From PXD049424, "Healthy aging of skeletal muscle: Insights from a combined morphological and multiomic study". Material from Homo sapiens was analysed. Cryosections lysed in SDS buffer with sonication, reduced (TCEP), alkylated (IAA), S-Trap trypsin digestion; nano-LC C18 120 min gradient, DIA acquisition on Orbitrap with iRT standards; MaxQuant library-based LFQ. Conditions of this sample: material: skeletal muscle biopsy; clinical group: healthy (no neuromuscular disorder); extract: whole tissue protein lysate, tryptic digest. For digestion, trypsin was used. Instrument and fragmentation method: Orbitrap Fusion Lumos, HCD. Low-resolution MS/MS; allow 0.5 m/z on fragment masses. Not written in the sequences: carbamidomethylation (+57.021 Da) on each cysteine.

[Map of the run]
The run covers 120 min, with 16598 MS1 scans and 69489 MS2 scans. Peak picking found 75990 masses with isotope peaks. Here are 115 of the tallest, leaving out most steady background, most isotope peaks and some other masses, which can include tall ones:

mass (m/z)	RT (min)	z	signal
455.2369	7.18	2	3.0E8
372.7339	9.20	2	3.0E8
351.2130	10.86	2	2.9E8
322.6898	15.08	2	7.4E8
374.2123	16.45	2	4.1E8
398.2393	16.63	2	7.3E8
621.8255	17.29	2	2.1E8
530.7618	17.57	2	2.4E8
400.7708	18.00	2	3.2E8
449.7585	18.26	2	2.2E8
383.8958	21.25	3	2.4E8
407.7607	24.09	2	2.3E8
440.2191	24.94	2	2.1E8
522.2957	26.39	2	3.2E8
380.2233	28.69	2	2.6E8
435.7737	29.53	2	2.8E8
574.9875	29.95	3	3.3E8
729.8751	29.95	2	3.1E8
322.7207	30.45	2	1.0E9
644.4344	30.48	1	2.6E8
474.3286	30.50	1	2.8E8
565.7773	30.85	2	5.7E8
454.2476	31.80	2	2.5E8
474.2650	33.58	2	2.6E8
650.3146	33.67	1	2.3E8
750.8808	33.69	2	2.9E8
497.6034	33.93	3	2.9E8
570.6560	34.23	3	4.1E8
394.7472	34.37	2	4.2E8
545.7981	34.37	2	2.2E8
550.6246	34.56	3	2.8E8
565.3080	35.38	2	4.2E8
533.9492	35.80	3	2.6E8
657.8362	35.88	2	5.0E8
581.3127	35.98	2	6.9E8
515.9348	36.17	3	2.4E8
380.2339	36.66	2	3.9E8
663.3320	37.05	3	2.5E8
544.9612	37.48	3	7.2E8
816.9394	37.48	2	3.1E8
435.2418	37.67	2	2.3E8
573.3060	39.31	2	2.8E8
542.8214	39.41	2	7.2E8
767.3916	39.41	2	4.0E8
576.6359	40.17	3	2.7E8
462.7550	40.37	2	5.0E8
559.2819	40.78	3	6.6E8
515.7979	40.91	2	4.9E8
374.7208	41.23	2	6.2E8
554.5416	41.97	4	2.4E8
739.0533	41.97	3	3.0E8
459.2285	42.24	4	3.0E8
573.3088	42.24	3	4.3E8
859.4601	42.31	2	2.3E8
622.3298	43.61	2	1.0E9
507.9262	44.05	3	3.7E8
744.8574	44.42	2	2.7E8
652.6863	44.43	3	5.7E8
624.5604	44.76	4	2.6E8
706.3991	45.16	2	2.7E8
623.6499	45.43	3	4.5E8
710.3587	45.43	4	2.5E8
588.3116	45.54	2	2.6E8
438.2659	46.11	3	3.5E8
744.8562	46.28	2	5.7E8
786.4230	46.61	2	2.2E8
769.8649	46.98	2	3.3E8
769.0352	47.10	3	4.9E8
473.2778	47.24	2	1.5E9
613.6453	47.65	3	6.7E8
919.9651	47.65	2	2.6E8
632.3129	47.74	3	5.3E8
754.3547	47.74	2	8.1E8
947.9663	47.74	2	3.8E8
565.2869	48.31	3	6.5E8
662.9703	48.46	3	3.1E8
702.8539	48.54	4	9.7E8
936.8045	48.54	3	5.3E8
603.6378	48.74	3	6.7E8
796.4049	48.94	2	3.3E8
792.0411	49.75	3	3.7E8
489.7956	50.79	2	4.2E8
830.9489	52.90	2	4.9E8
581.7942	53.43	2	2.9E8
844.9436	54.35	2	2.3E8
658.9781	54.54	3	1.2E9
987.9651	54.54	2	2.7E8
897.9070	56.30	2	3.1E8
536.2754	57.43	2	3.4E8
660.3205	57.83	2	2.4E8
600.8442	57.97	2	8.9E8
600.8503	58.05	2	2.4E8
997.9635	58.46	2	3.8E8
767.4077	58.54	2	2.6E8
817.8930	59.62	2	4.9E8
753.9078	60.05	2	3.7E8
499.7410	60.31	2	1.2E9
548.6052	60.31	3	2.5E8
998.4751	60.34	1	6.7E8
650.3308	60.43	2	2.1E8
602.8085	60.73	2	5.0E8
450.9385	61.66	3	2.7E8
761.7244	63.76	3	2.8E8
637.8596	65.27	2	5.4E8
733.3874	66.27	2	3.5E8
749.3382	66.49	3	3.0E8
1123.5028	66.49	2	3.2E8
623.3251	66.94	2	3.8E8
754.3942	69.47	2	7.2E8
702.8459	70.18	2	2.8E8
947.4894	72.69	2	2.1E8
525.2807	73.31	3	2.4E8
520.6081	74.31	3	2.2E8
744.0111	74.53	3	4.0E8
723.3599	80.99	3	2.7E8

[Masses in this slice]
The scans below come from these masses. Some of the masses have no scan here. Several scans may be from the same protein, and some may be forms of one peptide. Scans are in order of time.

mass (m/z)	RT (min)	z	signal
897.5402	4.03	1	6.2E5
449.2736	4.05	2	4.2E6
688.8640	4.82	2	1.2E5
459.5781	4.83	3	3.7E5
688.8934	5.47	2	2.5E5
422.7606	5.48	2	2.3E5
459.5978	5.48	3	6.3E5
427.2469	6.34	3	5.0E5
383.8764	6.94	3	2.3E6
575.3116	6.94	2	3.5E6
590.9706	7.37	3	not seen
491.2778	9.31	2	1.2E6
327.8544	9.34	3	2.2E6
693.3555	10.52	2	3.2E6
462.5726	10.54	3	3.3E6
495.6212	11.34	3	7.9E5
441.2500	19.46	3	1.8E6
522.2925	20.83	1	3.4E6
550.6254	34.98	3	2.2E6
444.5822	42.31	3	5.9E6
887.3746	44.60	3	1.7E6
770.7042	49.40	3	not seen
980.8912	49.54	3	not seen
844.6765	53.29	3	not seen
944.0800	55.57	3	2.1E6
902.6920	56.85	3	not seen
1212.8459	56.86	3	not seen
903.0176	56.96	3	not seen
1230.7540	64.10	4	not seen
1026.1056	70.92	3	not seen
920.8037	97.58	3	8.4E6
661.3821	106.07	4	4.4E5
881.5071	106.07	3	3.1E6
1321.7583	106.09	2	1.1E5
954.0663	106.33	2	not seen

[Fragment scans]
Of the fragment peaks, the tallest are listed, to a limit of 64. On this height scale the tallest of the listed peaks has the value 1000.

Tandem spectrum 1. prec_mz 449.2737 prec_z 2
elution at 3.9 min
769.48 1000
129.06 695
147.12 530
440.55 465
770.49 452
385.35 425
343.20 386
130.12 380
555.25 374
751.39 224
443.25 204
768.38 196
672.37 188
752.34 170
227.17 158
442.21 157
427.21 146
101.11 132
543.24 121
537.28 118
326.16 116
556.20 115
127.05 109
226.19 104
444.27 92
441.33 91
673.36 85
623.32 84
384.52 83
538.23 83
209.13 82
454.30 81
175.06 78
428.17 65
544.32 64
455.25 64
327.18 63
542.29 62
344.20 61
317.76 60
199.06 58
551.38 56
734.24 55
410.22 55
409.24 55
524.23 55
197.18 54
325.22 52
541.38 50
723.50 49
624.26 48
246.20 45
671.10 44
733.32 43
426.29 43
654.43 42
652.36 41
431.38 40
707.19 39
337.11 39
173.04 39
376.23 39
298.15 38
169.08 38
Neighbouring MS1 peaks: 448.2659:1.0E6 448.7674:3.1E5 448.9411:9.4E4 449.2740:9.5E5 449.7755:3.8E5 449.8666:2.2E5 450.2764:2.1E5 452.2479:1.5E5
Suggested sequence: KPEVTPVK
Confidence in the match: high
Protein: Titin (TTN, Q8WZ42)
Assignments:
ion	m/z
y1	147.12
y2	246.20
y3	343.20
y4	444.27
y5	543.24
y6	672.37
y7	769.48
y7++	385.35
b2	226.19
b4	454.30
b5	555.25
b6	652.36
b7	751.39
y1-H2O	129.06
y3-H2O	325.22
y3-NH3	326.16
y4-NH3	427.21
y6-H2O	654.43
b2-NH3	209.13
b3-H2O	337.11
b5-H2O	537.28
b7-H2O	733.32
a1	101.11
p-H2O++	440.55
b5 M+1	556.20
y6 M+1	673.36
y7 M+1	770.49

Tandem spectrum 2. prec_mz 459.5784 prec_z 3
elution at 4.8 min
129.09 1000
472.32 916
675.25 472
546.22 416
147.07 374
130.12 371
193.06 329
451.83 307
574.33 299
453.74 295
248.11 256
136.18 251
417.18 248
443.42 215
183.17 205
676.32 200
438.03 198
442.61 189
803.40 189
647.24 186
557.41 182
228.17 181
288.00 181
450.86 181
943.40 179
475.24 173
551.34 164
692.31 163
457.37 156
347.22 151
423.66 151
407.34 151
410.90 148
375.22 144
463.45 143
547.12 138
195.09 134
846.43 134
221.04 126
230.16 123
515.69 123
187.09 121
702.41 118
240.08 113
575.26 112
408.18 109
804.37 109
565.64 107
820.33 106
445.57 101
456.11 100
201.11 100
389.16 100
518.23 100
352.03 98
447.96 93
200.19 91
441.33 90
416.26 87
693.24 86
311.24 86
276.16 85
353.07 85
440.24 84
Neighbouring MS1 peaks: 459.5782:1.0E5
Suggested sequence: RMEEEKVQVTK
Confidence in the match: high
Protein: Titin (TTN, Q8WZ42)
Assignments:
ion	m/z
y1	147.07
y2	248.11
y3	347.22
y4	475.24
y5	574.33
y6	702.41
y7++	416.26
b3	417.18
b4	546.22
b5	675.25
b6	803.40
b7++	451.83
b8++	515.69
y2-H2O	230.16
a3	389.16
a4	518.23
a1 or y1-H2O	129.09
y5++ or b2	288.00
p-H2O+++	453.74
b4 M+1	547.12
y5 M+1	575.26
b5 M+1	676.32
b6 M+1	804.37

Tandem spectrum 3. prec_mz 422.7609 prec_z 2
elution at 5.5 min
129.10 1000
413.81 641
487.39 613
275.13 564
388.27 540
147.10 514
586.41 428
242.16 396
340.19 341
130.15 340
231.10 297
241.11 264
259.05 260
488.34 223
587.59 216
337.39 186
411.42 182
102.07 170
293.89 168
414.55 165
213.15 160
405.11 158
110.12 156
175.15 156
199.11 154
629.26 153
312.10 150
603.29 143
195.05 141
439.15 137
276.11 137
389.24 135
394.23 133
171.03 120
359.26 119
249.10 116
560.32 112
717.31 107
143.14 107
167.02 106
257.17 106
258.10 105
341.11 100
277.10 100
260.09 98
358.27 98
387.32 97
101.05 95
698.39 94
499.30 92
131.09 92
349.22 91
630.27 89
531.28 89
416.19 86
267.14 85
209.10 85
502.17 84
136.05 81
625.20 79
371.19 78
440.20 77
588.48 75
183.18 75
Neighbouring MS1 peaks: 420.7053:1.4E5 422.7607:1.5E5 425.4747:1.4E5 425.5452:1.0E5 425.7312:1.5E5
Suggested sequence: KIVVEEK
Confidence in the match: fairly high
Protein: Titin (TTN, Q8WZ42) (or a close relative)
Assignments:
ion	m/z
y1	147.10
y3	405.11
y5	603.29
b2	242.16
b6	698.39
y1-H2O	129.10
a1	101.05
p-H2O++	413.81

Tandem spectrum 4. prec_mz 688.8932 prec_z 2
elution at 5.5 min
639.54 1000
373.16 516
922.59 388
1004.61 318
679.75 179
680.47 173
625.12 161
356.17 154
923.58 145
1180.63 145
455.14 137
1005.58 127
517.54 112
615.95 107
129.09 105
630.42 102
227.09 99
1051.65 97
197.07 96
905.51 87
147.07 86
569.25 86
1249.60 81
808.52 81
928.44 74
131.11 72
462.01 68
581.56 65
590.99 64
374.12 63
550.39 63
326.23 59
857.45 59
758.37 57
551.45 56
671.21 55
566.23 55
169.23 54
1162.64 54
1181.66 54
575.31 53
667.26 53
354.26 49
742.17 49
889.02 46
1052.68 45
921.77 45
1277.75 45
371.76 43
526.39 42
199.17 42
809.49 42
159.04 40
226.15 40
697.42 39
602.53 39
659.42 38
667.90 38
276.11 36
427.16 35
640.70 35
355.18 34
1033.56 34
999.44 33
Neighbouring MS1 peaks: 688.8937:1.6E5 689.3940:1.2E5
Suggested sequence: VPEEPKKPVPEK
Confidence in the match: high
Protein: Titin (TTN, Q8WZ42)
Assignments:
ion	m/z
y1	147.07
y2	276.11
y3	373.16
y5	569.25
y6	697.42
y8	922.59
y8++	462.01
y9	1051.65
y9++	526.39
y10	1180.63
y10++	590.99
y11	1277.75
y11++	639.54
b2	197.07
b3	326.23
b4	455.14
b8	905.51
b9	1004.61
b11++	615.95
y1-H2O	129.09
y3-NH3	356.17
y9-H2O	1033.56
y10-H2O	1162.64
y11-H2O++	630.42
a2	169.23
a4	427.16
b7 or y7-NH3	808.52
p-H2O++	679.75
y3 M+1	374.12
y8 M+1	923.58
b9 M+1	1005.58
y9 M+1	1052.68
y10 M+1	1181.66

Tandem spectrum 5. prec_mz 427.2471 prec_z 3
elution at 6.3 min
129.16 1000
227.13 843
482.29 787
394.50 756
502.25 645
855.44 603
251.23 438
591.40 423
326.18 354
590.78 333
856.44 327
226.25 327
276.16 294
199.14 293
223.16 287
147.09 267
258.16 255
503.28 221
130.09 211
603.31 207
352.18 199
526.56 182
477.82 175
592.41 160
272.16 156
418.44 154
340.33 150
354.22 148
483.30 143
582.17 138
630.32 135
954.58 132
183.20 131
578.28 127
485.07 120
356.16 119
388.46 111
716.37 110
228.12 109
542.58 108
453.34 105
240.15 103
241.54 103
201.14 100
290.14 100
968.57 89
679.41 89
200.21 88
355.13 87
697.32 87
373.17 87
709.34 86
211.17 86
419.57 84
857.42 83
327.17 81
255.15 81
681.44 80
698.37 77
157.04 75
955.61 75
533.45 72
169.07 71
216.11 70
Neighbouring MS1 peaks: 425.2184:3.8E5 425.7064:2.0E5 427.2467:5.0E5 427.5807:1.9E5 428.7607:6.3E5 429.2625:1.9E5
Suggested sequence: VPEVPKKPEEK
Confidence in the match: high
Protein: Titin (TTN, Q8WZ42)
Assignments:
ion	m/z
y1	147.09
y2	276.16
y4	502.25
y5	630.32
y7	855.44
y8	954.58
y8++	477.82
y9++	542.58
y10++	590.78
y10+++	394.50
b3	326.18
y1-H2O	129.16
y2-H2O	258.16
y9-H2O++	533.45
a2	169.07
y4 M+1	503.28
y7 M+1	856.44
y8 M+1	955.61

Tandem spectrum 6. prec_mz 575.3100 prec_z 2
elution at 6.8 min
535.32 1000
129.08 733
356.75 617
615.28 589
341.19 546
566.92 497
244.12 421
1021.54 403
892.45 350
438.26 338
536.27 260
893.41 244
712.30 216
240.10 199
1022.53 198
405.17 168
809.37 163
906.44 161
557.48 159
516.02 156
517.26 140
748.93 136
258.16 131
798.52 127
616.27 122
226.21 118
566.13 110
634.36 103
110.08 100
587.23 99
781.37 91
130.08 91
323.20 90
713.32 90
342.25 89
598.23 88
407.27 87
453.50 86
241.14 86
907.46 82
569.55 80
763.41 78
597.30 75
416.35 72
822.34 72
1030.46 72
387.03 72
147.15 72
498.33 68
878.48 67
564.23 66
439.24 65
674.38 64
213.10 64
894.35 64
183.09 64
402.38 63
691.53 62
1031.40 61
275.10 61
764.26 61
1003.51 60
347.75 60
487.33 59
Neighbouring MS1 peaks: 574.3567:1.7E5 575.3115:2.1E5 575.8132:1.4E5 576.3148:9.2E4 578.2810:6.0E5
Suggested sequence: KEEEVPPPPK
Confidence in the match: high
Protein: Titin (TTN, Q8WZ42)
Assignments:
ion	m/z
y1	147.15
y2	244.12
y3	341.19
y4	438.26
y5	535.32
y6	634.36
y7	763.41
y8	892.45
y9	1021.54
b2	258.16
b3	387.03
b5	615.28
b6	712.30
b6++	356.75
b7	809.37
b7++	405.17
b8	906.44
y1-H2O	129.08
y2-H2O	226.21
y3-H2O	323.20
b2-H2O	240.10
b4-H2O	498.33
b5-H2O	597.30
b5-NH3	598.23
a7	781.37
a8	878.48
p-H2O++	566.13
y4 M+1	439.24
y5 M+1	536.27
b5 M+1	616.27
b6 M+1	713.32
y8 M+1	893.41
b8 M+1	907.46
y9 M+1	1022.53

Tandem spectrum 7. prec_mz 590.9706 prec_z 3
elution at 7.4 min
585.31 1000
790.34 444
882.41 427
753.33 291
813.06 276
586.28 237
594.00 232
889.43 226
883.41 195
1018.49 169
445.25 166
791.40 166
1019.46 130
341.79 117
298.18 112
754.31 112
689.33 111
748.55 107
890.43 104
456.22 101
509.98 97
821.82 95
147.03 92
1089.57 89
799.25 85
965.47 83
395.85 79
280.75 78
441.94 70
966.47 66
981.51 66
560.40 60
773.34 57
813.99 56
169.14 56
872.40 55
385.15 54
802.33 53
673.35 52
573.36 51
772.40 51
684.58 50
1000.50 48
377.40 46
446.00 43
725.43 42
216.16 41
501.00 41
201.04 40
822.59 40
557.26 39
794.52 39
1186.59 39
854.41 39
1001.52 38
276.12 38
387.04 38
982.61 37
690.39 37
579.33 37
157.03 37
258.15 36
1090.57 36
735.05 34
Suggested sequence: RVEAEPAEVTERQEK
Confidence in the match: high
Protein: Titin (TTN, Q8WZ42)
Assignments:
ion	m/z
y1	147.03
y2	276.12
y4	560.40
y4++	280.75
y5	689.33
y6	790.34
y7	889.43
y7++	445.25
y8	1018.49
y8++	509.98
y9	1089.57
y10	1186.59
y10++	594.00
b3	385.15
b4	456.22
b5	585.31
b6++	341.79
b7	753.33
b7++	377.40
b8	882.41
b8++	441.94
b9	981.51
b13++	748.55
b14++	813.06
y2-H2O	258.15
y6-H2O	772.40
y6-NH3	773.34
y7-NH3	872.40
y8-H2O	1000.50
a5	557.26
b5 M+1	586.28
y5 M+1	690.39
b7 M+1	754.31
y6 M+1	791.40
b8 M+1	883.41
y7 M+1	890.43
b9 M+1	982.61
y8-H2O M+1	1001.52
y8 M+1	1019.46
y9 M+1	1090.57

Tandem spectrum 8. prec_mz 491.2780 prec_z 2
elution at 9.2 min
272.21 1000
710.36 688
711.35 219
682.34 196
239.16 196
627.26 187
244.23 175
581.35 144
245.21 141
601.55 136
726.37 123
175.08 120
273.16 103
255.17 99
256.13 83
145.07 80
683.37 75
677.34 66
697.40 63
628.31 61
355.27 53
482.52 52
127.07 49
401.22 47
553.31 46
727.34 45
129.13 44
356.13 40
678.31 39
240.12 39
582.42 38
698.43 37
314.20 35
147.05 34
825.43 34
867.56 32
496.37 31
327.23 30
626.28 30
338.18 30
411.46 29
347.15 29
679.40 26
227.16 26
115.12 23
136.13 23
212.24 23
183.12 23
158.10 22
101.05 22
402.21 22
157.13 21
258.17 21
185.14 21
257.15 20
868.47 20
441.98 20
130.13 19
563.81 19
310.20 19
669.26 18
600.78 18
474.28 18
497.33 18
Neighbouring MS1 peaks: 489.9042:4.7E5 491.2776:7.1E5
Suggested sequence: VRVPEEPR
Confidence in the match: high
Protein: Titin (TTN, Q8WZ42)
Assignments:
ion	m/z
y1	175.08
y2	272.21
y3	401.22
y5	627.26
y5++	314.20
y6	726.37
b2	256.13
b3	355.27
b5	581.35
b6	710.36
y1-H2O	157.13
y1-NH3	158.10
y2-NH3	255.17
b2-NH3	239.16
b3-NH3	338.18
a3	327.23
a5	553.31
a6	682.34
b5 M+1	582.42
y5 M+1	628.31
b6 M+1	711.35
y6 M+1	727.34

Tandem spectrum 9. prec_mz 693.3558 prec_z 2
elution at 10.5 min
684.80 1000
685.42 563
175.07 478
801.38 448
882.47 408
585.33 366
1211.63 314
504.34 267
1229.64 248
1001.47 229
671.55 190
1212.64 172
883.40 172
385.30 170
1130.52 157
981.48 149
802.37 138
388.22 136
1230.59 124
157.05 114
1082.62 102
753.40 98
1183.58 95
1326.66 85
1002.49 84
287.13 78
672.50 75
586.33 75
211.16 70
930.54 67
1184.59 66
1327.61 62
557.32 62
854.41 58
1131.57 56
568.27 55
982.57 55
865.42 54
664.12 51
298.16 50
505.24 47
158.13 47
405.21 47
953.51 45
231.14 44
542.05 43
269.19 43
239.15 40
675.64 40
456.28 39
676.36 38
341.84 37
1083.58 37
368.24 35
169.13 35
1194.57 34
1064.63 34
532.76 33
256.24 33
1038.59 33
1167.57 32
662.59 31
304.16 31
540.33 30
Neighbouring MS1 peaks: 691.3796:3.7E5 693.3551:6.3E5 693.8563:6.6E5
Relative to scan 7, this peptide measures about 385.19 Da lighter. Recurring here: scan 7's b3, b4, b5, b7, b8 and b9. Moved by the same mass: scan 7's y4 to 175.07 (y1 here), y5 to 304.16 (y2 here), y6 to 405.21 (y3 here), y7 to 504.34 (y4 here), y10 to 801.38 (y7 here).
Suggested sequence: RVEAEPAEVTER
Confidence in the match: high
Protein: Titin (TTN, Q8WZ42)
Assignments:
ion	m/z
y1	175.07
y2	304.16
y3	405.21
y4	504.34
y7	801.38
y8	930.54
y9	1001.47
y10	1130.52
y11	1229.64
b2	256.24
b3	385.30
b4	456.28
b5	585.33
b7	753.40
b8	882.47
b9	981.48
b10	1082.62
b11	1211.63
y1-H2O	157.05
y2-NH3	287.13
y3-NH3	388.22
b2-NH3	239.15
b3-NH3	368.24
b5-NH3	568.27
b8-NH3	865.42
b10-H2O	1064.63
b11-NH3	1194.57
a5	557.32
a9	953.51
a11	1183.58
p-H2O++	684.80
y4 M+1	505.24
b5 M+1	586.33
y7 M+1	802.37
b8 M+1	883.40
b9 M+1	982.57
y9 M+1	1002.49
b10 M+1	1083.58
y10 M+1	1131.57
y11 M+1	1230.59

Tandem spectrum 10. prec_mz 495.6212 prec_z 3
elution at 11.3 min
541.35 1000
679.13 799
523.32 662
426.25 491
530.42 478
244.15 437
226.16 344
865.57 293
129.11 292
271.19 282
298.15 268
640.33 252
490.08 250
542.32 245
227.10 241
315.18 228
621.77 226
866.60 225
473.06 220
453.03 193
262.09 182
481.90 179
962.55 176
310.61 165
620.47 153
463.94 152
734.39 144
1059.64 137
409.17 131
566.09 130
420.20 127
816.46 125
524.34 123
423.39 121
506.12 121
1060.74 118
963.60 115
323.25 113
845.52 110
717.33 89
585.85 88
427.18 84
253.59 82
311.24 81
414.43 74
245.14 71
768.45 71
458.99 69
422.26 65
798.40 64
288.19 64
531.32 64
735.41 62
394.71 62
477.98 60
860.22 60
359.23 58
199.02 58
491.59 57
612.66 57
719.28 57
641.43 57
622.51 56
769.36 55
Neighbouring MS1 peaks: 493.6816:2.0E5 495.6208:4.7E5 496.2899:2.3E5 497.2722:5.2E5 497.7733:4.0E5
Suggested sequence: KPEAPPPKVPEAPK
Confidence in the match: high
Protein: Titin (TTN, Q8WZ42)
Assignments:
ion	m/z
y2	244.15
y3	315.18
y5	541.35
y5++	271.19
y6	640.33
y7	768.45
y8	865.57
y9	962.55
y9++	481.90
y10	1059.64
y10++	530.42
y11++	566.09
y13++	679.13
y13+++	453.03
b2	226.16
b4	426.25
b5	523.32
b6	620.47
b6++	310.61
b7	717.33
b7++	359.23
b8	845.52
b8++	423.39
b11++	585.85
y1-H2O	129.11
y3-NH3	298.15
b4-NH3	409.17
b9-H2O++	463.94
b9++ or y9-H2O++	473.06
b4 M+1	427.18
b5 M+1	524.34
y5 M+1	542.32
y6 M+1	641.43
y9 M+1	963.60

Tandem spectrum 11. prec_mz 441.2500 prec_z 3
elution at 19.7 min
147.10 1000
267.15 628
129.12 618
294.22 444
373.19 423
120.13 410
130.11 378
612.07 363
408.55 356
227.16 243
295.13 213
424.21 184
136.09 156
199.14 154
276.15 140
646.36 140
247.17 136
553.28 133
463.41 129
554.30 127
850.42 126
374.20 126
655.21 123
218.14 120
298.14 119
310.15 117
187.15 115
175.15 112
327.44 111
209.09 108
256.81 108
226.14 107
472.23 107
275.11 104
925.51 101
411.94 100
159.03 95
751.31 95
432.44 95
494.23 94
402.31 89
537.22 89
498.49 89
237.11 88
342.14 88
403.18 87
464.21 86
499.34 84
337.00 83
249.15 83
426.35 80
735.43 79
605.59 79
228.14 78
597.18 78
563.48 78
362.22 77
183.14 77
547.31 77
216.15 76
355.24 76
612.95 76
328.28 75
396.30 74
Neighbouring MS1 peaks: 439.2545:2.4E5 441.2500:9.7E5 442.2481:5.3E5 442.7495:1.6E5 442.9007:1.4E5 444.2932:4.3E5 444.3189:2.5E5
Suggested sequence: VPEAPKEVVPEK
Confidence in the match: high
Protein: Titin (TTN, Q8WZ42)
Assignments:
ion	m/z
y1	147.10
y2	276.15
y3	373.19
y3++	187.15
y4	472.23
y8	925.51
y8++	463.41
y10++	563.48
y11++	612.07
y11+++	408.55
b5	494.23
b7	751.31
b8	850.42
y1-H2O	129.12
y3-H2O	355.24
y5-H2O	553.28
a3	298.14
y3 M+1	374.20

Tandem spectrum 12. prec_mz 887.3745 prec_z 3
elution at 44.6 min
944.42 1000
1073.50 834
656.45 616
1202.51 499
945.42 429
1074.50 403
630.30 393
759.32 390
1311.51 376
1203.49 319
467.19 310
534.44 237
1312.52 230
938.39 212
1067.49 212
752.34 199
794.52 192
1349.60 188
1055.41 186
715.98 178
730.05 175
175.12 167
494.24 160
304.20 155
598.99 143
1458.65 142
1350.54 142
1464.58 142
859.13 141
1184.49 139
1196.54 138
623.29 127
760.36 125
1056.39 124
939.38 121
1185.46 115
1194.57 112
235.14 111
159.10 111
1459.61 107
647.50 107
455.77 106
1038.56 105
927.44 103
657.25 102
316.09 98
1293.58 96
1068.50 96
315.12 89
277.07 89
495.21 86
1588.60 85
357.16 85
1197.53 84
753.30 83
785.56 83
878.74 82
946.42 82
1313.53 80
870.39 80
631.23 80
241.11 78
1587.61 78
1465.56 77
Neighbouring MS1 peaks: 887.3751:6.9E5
Suggested sequence: KEVHEEWEEDFEEGQEYYER
Confidence in the match: high
Protein: Titin (TTN, Q8WZ42)
Assignments:
ion	m/z
y1	175.12
y2	304.20
y3	467.19
y4	630.30
y5	759.32
y7	944.42
y8	1073.50
y9	1202.51
y10	1349.60
y11	1464.58
b3	357.16
b4	494.24
b5	623.29
b6	752.34
b7	938.39
b8	1067.49
b8++	534.44
b9	1196.54
b9++	598.99
b10	1311.51
b10++	656.45
b11	1458.65
b11++	730.05
b12	1587.61
b12++	794.52
b13++	859.13
y6-NH3	870.39
y7-NH3	927.44
y8-H2O	1055.41
y9-H2O	1184.49
b2-NH3	241.11
b10-H2O	1293.58
b10-H2O++	647.50
b12-H2O++	785.56
imm W	159.10
y4 M+1	631.23
b6 M+1	753.30
y5 M+1	760.36
b7 M+1	939.38
y7 M+1	945.42
b8 M+1	1068.50
y8 M+1	1074.50
b9 M+1	1197.53
y9 M+1	1203.49
b10 M+1	1312.52
y10 M+1	1350.54
b11 M+1	1459.61
y11 M+1	1465.56
b12 M+1	1588.60

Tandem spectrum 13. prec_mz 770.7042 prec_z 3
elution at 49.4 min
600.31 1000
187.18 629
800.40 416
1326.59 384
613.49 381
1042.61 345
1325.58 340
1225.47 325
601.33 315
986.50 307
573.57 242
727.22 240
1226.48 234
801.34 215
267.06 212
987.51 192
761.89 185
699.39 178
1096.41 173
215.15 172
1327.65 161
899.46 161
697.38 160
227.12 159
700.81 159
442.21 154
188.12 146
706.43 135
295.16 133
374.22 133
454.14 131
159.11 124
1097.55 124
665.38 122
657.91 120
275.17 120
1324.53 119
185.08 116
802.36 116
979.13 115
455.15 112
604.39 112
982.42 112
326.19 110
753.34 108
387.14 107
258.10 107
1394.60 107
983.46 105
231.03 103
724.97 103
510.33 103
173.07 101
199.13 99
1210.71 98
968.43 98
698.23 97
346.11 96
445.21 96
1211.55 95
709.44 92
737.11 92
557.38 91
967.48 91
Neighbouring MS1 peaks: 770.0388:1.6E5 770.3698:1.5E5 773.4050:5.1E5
Suggested sequence: M(ox)FFASHTEEEVSVTVPEVQK
Confidence in the match: high
Protein: Titin (TTN, Q8WZ42)
Assignments:
ion	m/z
y2	275.17
y3	374.22
y5	600.31
y6	699.39
y7	800.40
y8	899.46
y9	986.50
y13++	737.11
b2	295.16
b3	442.21
b8	967.48
b9	1096.41
b10	1225.47
b10++	613.49
b11	1324.53
b12++	706.43
y2-NH3	258.10
b10-H2O++	604.39
b12-H2O++	697.38
a2	267.06
y5 M+1	601.33
y7 M+1	801.34
y9 M+1	987.51
b9 M+1	1097.55
b10 M+1	1226.48

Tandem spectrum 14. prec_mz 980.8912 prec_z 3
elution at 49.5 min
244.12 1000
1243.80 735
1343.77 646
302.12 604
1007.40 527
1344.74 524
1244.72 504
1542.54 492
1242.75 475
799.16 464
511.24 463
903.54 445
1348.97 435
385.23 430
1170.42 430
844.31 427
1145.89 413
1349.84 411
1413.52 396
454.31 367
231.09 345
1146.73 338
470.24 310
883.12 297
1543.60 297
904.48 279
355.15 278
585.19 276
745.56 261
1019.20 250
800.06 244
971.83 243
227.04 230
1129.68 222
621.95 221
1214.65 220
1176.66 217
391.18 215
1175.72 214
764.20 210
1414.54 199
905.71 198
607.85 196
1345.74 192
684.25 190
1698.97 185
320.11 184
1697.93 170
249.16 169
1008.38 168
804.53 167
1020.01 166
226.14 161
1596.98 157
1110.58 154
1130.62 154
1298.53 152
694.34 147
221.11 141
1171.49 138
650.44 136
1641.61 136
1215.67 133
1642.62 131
Suggested sequence: RVEPPPKVPELPEKPAPEEVAPVPIPK with an M+1 precursor
Confidence in the match: fairly high
Protein: Titin (TTN, Q8WZ42)
Assignments:
ion	m/z
y2	244.12
y4	454.31
y6	650.44
y11	1175.72
y13	1343.77
y16	1697.93
y19++	1019.20
b3	385.23
b7	804.53
b8	903.54
b10	1129.68
b11	1242.75
b11++	621.95
b14	1596.98
b14++	799.16
b16++	883.12
b20++	1110.58
b21++	1145.89
b21+++	764.20
b23++	1243.80
b25++	1348.97
y2-H2O	226.14
b8 M+1	904.48
b10 M+1	1130.62
y13 M+1	1344.74
y16 M+1	1698.97

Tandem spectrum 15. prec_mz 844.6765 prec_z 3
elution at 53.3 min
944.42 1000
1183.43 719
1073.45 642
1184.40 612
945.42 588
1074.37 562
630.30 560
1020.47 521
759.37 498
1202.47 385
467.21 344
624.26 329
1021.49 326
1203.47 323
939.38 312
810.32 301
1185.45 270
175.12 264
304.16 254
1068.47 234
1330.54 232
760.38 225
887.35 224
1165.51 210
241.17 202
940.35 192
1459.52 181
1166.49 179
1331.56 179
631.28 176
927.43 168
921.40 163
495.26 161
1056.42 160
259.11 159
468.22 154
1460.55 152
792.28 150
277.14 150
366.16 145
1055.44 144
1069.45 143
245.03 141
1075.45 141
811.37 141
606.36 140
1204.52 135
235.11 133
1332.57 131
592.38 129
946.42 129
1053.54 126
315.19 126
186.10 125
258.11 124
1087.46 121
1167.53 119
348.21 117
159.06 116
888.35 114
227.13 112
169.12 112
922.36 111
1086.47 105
Against scan 12, this peptide measures about 128.09 Da lighter. Shared peaks include scan 12's y1, y2, y3, y4, y5, y7, y8 and y9. Shifted by that mass: scan 12's b4 to 366.16 (b3 here), b5 to 495.26 (b4 here), b6 to 624.26 (b5 here), b7 to 810.32 (b6 here), b8 to 939.38 (b7 here).
Suggested sequence: EVHEEWEEDFEEGQEYYER
Confidence in the match: high
Protein: Titin (TTN, Q8WZ42)
Assignments:
ion	m/z
y1	175.12
y2	304.16
y3	467.21
y4	630.30
y5	759.37
y6	887.35
y7	944.42
y8	1073.45
y9	1202.47
b3	366.16
b4	495.26
b5	624.26
b6	810.32
b7	939.38
b8	1068.47
b9	1183.43
b9++	592.38
b10	1330.54
b11	1459.52
y7-NH3	927.43
y8-H2O	1055.44
y8-NH3	1056.42
b3-H2O	348.21
b6-H2O	792.28
b7-H2O	921.40
imm W	159.06
y4 M+1	631.28
y5 M+1	760.38
b6 M+1	811.37
y6 M+1	888.35
b7-H2O M+1	922.36
b7 M+1	940.35
y7 M+1	945.42
b8 M+1	1069.45
b9 M+1	1184.40
y9 M+1	1203.47
b10 M+1	1331.56
b11 M+1	1460.55

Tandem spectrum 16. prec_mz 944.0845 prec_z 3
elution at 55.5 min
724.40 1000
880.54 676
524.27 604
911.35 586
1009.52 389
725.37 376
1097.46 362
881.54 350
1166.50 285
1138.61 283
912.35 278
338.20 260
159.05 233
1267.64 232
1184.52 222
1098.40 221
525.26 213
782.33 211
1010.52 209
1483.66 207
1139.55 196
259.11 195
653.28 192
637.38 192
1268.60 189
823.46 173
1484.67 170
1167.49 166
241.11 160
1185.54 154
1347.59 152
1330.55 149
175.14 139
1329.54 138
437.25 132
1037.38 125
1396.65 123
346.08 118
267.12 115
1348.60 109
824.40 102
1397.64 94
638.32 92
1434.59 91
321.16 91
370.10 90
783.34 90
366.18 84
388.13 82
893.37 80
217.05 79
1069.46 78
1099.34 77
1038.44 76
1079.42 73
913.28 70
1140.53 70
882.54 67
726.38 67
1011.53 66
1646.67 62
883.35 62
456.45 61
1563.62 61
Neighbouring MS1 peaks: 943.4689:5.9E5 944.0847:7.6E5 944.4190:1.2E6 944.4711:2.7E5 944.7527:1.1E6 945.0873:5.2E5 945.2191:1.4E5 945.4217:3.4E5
Suggested sequence: HEVSAEEEWSYSEEEEGVSISVYR
Confidence in the match: high
Protein: Titin (TTN, Q8WZ42)
Assignments:
ion	m/z
y1	175.14
y2	338.20
y3	437.25
y5	637.38
y6	724.40
y7	823.46
y8	880.54
y9	1009.52
y10	1138.61
y11	1267.64
y12	1396.65
y13	1483.66
y14	1646.67
b2	267.12
b3	366.18
b6	653.28
b8++	456.45
b10	1184.52
b11	1347.59
b12	1434.59
b13	1563.62
y2-NH3	321.16
b8-H2O	893.37
b9-H2O	1079.42
b10-H2O	1166.50
b11-H2O	1329.54
b11-NH3	1330.55
a9	1069.46
y4 or b5	524.27
b7 or b13++	782.33
b8 or b15++	911.35
b9 or b19++	1097.46
imm W	159.05
y5 M+1	638.32
y6 M+1	725.37
y7 M+1	824.40
y8 M+1	881.54
y9 M+1	1010.52
y10 M+1	1139.55
b10-H2O M+1	1167.49
b10 M+1	1185.54
y11 M+1	1268.60
b11 M+1	1348.60
y12 M+1	1397.64
y13 M+1	1484.67

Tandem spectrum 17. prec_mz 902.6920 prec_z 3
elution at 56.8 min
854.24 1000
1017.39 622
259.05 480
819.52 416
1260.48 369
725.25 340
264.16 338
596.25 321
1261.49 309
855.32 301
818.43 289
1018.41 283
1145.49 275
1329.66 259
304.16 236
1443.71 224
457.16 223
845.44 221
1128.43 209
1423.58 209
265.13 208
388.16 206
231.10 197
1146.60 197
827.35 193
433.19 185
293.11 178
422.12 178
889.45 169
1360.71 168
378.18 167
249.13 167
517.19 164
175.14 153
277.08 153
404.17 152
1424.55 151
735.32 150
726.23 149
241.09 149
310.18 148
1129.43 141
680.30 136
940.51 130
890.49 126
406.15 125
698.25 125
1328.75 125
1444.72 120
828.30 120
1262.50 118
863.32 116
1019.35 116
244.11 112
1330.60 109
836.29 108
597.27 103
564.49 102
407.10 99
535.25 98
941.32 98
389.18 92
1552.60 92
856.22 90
Suggested sequence: EFEEYEPTEEYDQYEEYEER
Confidence in the match: high
Protein: Titin (TTN, Q8WZ42)
Assignments:
ion	m/z
y1	175.14
y2	304.16
y3	433.19
y4	596.25
y5	725.25
y6	854.24
y7	1017.39
y8	1145.49
y9	1260.48
y10	1423.58
y11	1552.60
y14++	940.51
b2	277.08
b3	406.15
b4	535.25
b5	698.25
b6	827.35
b13++	845.44
b2-H2O	259.05
b3-H2O	388.16
b4-H2O	517.19
b5-H2O	680.30
a2	249.13
a3	378.18
y6-H2O or b13-H2O++	836.29
y8-NH3 or b17-H2O++	1128.43
y4 M+1	597.27
y5 M+1	726.23
b6 M+1	828.30
y6 M+1	855.32
y7 M+1	1018.41
y8 M+1	1146.60
y9 M+1	1261.49
y10 M+1	1424.55

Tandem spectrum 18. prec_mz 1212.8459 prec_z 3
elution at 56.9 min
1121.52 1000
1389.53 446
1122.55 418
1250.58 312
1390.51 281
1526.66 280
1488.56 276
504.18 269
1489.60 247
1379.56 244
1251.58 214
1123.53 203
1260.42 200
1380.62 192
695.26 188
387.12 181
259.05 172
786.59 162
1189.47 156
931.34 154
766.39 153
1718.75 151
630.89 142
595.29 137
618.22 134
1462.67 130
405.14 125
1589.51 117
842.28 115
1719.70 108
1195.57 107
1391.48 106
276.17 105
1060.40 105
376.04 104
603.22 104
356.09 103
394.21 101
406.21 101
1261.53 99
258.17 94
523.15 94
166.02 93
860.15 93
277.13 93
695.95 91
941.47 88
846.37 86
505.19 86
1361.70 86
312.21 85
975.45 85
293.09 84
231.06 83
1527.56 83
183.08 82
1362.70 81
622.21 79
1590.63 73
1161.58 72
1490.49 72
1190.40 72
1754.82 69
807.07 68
Suggested sequence: EEEREEEEEAEVTEYEVM(ox)EEPEEYVVEEK with an M+1 precursor
Confidence in the match: fairly high
Protein: Titin (TTN, Q8WZ42)
Assignments:
ion	m/z
y2	276.17
y3	405.14
y4	504.18
y5	603.22
y6	766.39
y9	1121.52
y10	1250.58
y11	1379.56
y12	1526.66
y14	1754.82
b2	259.05
b7	931.34
b8	1060.40
b9	1189.47
b9++	595.29
b10	1260.42
b10++	630.89
b11	1389.53
b11++	695.26
b12	1488.56
b13	1589.51
b14	1718.75
b14++	860.15
b15++	941.47
y2-H2O	258.17
y3-H2O	387.12
a2	231.06
a9	1161.58
y4 M+1	505.19
y9 M+1	1122.55
b9 M+1	1190.40
y10 M+1	1251.58
b10 M+1	1261.53
y11 M+1	1380.62
b11 M+1	1390.51
b12 M+1	1489.60
y12 M+1	1527.56
b13 M+1	1590.63
b14 M+1	1719.70

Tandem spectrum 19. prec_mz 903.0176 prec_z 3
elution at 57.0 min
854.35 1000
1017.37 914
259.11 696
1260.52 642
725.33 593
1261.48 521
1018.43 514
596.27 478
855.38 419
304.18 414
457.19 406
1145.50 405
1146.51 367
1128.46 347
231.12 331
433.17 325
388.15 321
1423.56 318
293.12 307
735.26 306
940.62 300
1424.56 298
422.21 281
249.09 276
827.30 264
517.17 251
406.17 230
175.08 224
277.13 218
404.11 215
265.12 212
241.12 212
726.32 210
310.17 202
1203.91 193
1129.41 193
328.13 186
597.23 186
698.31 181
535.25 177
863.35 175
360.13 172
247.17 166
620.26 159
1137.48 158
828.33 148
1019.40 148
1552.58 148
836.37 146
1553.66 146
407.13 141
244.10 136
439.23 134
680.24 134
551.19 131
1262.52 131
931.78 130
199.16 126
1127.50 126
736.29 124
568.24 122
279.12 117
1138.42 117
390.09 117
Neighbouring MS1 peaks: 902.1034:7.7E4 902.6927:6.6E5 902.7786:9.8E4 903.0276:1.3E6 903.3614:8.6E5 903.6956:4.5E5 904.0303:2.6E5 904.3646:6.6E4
Suggested sequence: EFEEYEPTEEYDQ(deam)YEEYEER
Confidence in the match: low
Not ruled out: EFEEYEPTEEYDQYEEYEER with an M+1 precursor (very low)
A deamidated peptide is hard to tell from a heavier isotope of the unmodified one.
Protein: Titin (TTN, Q8WZ42), if the peptide is right
Assignments (first sequence):
ion	m/z
y1	175.08
y2	304.18
y3	433.17
y4	596.27
y5	725.33
y6	854.35
y7	1017.37
y8	1146.51
y9	1261.48
b2	277.13
b3	406.17
b4	535.25
b5	698.31
b6	827.30
y6-H2O	836.37
y8-H2O	1128.46
b2-H2O	259.11
b3-H2O	388.15
b4-H2O	517.17
b5-H2O	680.24
a2	249.09
y4 M+1	597.23
y5 M+1	726.32
b6 M+1	828.33
y6 M+1	855.38
y7 M+1	1018.43
y9 M+1	1262.52

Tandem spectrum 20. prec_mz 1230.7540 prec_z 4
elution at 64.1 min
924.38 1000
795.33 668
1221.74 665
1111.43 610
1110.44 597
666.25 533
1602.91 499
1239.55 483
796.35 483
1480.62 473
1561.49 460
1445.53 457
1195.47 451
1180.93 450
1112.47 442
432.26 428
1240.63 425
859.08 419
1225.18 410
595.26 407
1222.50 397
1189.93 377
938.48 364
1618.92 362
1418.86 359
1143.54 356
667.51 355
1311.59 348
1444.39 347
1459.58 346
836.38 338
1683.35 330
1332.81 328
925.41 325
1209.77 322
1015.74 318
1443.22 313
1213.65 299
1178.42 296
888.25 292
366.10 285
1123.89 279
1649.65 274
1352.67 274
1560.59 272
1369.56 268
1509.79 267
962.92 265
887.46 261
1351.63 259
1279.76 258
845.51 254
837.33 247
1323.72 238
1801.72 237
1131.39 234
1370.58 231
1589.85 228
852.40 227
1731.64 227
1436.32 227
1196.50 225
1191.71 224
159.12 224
Suggested sequence: KEVHEEWEEDFEEGQEYYEREEGYDEGEEEWEEAYQER with an M+2 precursor
Confidence in the match: fairly high
Protein: Titin (TTN, Q8WZ42)
Assignments:
ion	m/z
y3	432.26
y4	595.26
y5	666.25
y6	795.33
y7	924.38
y8	1110.44
y9	1239.55
y22++	1444.39
y26+++	1111.43
b7	938.48
b10	1311.59
b13++	859.08
b14++	887.46
b24++	1560.59
imm W	159.12
y7 M+1	925.41
y9 M+1	1240.63

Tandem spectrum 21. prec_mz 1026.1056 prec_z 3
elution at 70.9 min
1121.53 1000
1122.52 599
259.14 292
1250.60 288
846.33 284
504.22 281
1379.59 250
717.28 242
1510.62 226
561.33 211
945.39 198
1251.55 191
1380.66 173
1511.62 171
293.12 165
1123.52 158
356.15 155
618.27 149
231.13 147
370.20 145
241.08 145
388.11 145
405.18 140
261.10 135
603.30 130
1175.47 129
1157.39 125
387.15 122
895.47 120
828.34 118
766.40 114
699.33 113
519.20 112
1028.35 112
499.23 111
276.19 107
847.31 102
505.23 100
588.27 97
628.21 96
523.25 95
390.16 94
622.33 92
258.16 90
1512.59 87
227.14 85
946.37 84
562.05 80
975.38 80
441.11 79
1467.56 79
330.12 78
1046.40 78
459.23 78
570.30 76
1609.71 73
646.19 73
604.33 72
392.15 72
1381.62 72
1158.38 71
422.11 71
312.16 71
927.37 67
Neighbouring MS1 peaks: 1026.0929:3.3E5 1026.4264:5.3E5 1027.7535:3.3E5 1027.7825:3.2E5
Suggested sequence: EEEEEAEVTEYEVMEEPEEYVVEEK
Confidence in the match: high
Protein: Titin (TTN, Q8WZ42)
Assignments:
ion	m/z
y2	276.19
y3	405.18
y4	504.22
y5	603.30
y6	766.40
y7	895.47
y9	1121.53
y9++	561.33
y10	1250.60
y11	1379.59
y12	1510.62
y13	1609.71
b3	388.11
b5	646.19
b6	717.28
b7	846.33
b8	945.39
b9	1046.40
b10	1175.47
b10++	588.27
b12	1467.56
y2-H2O	258.16
y3-H2O	387.15
b2-H2O	241.08
b3-H2O	370.20
b4-H2O	499.23
b5-H2O	628.21
b6-H2O	699.33
b7-H2O	828.34
b8-H2O	927.37
b9-H2O	1028.35
b10-H2O	1157.39
a2	231.13
b2 or y2-NH3	259.14
y4 M+1	505.23
b7 M+1	847.31
b8 M+1	946.37
y9 M+1	1122.52
b10-H2O M+1	1158.38
y10 M+1	1251.55
y11 M+1	1380.66
y12 M+1	1511.62

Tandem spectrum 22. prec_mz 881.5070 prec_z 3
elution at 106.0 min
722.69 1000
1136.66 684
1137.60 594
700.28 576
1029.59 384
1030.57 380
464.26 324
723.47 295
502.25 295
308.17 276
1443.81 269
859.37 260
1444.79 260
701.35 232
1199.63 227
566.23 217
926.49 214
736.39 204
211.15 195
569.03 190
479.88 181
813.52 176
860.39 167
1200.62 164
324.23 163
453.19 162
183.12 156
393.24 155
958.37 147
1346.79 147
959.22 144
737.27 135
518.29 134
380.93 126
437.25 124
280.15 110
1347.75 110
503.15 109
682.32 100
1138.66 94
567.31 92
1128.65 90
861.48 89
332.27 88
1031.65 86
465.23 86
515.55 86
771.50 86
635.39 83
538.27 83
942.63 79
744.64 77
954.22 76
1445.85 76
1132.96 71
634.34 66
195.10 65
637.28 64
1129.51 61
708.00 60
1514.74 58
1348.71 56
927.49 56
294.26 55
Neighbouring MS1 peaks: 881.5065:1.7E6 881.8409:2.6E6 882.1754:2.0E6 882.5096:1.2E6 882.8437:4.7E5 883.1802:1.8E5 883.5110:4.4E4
Suggested sequence: AVPPEEIPPVVAPPIPLLLPTPEEK
Confidence in the match: fairly high
Protein: Titin (TTN, Q8WZ42)
Assignments:
ion	m/z
y4	502.25
y6	700.28
y7	813.52
y8	926.49
y8++	464.26
y10	1136.66
y10++	569.03
y12	1346.79
y13	1443.81
y13++	722.69
y14	1514.74
y18++	954.22
b4++	183.12
b7	736.39
b10	1029.59
b11	1128.65
b12	1199.63
b17++	859.37
y6-H2O	682.32
y4 M+1	503.15
y6 M+1	701.35
y8 M+1	927.49
b11 M+1	1129.51
y10 M+1	1137.60
b12 M+1	1200.62
y12 M+1	1347.75
y13 M+1	1444.79

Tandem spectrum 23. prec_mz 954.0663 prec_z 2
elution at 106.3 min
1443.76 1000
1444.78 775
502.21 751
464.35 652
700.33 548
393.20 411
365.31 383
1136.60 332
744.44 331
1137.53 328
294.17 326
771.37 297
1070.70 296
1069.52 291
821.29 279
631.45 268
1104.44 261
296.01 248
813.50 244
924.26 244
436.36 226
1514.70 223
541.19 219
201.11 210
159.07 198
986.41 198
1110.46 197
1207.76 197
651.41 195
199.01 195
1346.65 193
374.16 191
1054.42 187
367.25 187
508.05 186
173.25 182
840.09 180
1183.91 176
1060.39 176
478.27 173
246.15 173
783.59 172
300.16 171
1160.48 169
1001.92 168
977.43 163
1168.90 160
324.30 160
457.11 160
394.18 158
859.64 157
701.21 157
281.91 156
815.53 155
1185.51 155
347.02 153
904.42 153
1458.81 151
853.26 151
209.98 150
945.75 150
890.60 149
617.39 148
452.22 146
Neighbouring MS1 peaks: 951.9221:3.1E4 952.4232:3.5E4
Relative to scan 22, this peptide measures about 735.38 Da lighter. The peaks in common include that scan's y4, y6, y7, y10, y12, y13 and y14. Shifted by that mass: that scan's b10 to 294.17 (b3 here), b11 to 393.20 (b4 here), b12 to 464.35 (b5 here).
Suggested sequence: PPVVAPPIPLLLPTPEEK
Confidence in the match: fairly high
Protein: Titin (TTN, Q8WZ42)
Assignments:
ion	m/z
y4	502.21
y6	700.33
y7	813.50
y10	1136.60
y12	1346.65
y13	1443.76
y14	1514.70
b3	294.17
b4	393.20
b5	464.35
b8	771.37
b12	1207.76
y6 M+1	701.21
y13 M+1	1444.78

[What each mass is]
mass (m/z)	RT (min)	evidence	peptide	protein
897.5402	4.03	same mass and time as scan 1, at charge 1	KPEVTPVK	TTN
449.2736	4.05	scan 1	KPEVTPVK	TTN
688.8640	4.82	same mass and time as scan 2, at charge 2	RMEEEKVQVTK	TTN
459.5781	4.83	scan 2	RMEEEKVQVTK	TTN
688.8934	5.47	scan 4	VPEEPKKPVPEK	TTN
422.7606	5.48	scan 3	KIVVEEK	TTN (or a close relative)
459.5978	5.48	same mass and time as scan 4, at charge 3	VPEEPKKPVPEK	TTN
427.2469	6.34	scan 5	VPEVPKKPEEK	TTN
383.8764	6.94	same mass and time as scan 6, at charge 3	KEEEVPPPPK	TTN
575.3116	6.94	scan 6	KEEEVPPPPK	TTN
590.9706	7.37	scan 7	RVEAEPAEVTERQEK	TTN
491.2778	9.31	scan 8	VRVPEEPR	TTN
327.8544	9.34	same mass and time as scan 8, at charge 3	VRVPEEPR	TTN
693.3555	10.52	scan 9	RVEAEPAEVTER	TTN
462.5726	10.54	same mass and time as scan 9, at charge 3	RVEAEPAEVTER	TTN
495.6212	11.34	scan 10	KPEAPPPKVPEAPK	TTN
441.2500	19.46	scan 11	VPEAPKEVVPEK	TTN
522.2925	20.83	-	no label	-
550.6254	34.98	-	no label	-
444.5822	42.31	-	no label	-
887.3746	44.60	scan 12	KEVHEEWEEDFEEGQEYYER	TTN
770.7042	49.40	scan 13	M(ox)FFASHTEEEVSVTVPEVQK	TTN
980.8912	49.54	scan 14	RVEPPPKVPELPEKPAPEEVAPVPIPK with an M+1 precursor	TTN
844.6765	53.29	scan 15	EVHEEWEEDFEEGQEYYER	TTN
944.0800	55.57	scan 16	HEVSAEEEWSYSEEEEGVSISVYR	TTN
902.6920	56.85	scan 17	EFEEYEPTEEYDQYEEYEER	TTN
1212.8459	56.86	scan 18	EEEREEEEEAEVTEYEVM(ox)EEPEEYVVEEK with an M+1 precursor	TTN
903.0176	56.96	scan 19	EFEEYEPTEEYDQ(deam)YEEYEER (only a guess)	TTN, if the peptide is right
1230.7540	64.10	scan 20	KEVHEEWEEDFEEGQEYYEREEGYDEGEEEWEEAYQER with an M+2 precursor	TTN
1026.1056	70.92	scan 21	EEEEEAEVTEYEVMEEPEEYVVEEK	TTN
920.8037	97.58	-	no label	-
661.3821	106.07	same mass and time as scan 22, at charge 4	AVPPEEIPPVVAPPIPLLLPTPEEK	TTN
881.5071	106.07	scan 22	AVPPEEIPPVVAPPIPLLLPTPEEK	TTN
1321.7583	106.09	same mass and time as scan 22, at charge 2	AVPPEEIPPVVAPPIPLLLPTPEEK	TTN
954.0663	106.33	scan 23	PPVVAPPIPLLLPTPEEK	TTN

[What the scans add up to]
- Scans 1, 2, 3, 4, 5, 6, 7, 8, 9, 10, 11, 12, 13, 14, 15, 16, 17, 18, 20, 21, 22 and 23: 22 peptides of Titin (TTN, Q8WZ42). These scans cover residues 9878-9902, 10037-10074, 10122-10132, 10174-10193, 10208-10234, 10344-10353, 10414-10466, 10473-10487, 10535-10546, 10682-10701, 10905-10915, 11402-11416, 11444-11463 and 11528-11535 of its 34350 residues. 1 of the peptides could also come from a close relative. Scan 19 may belong here too.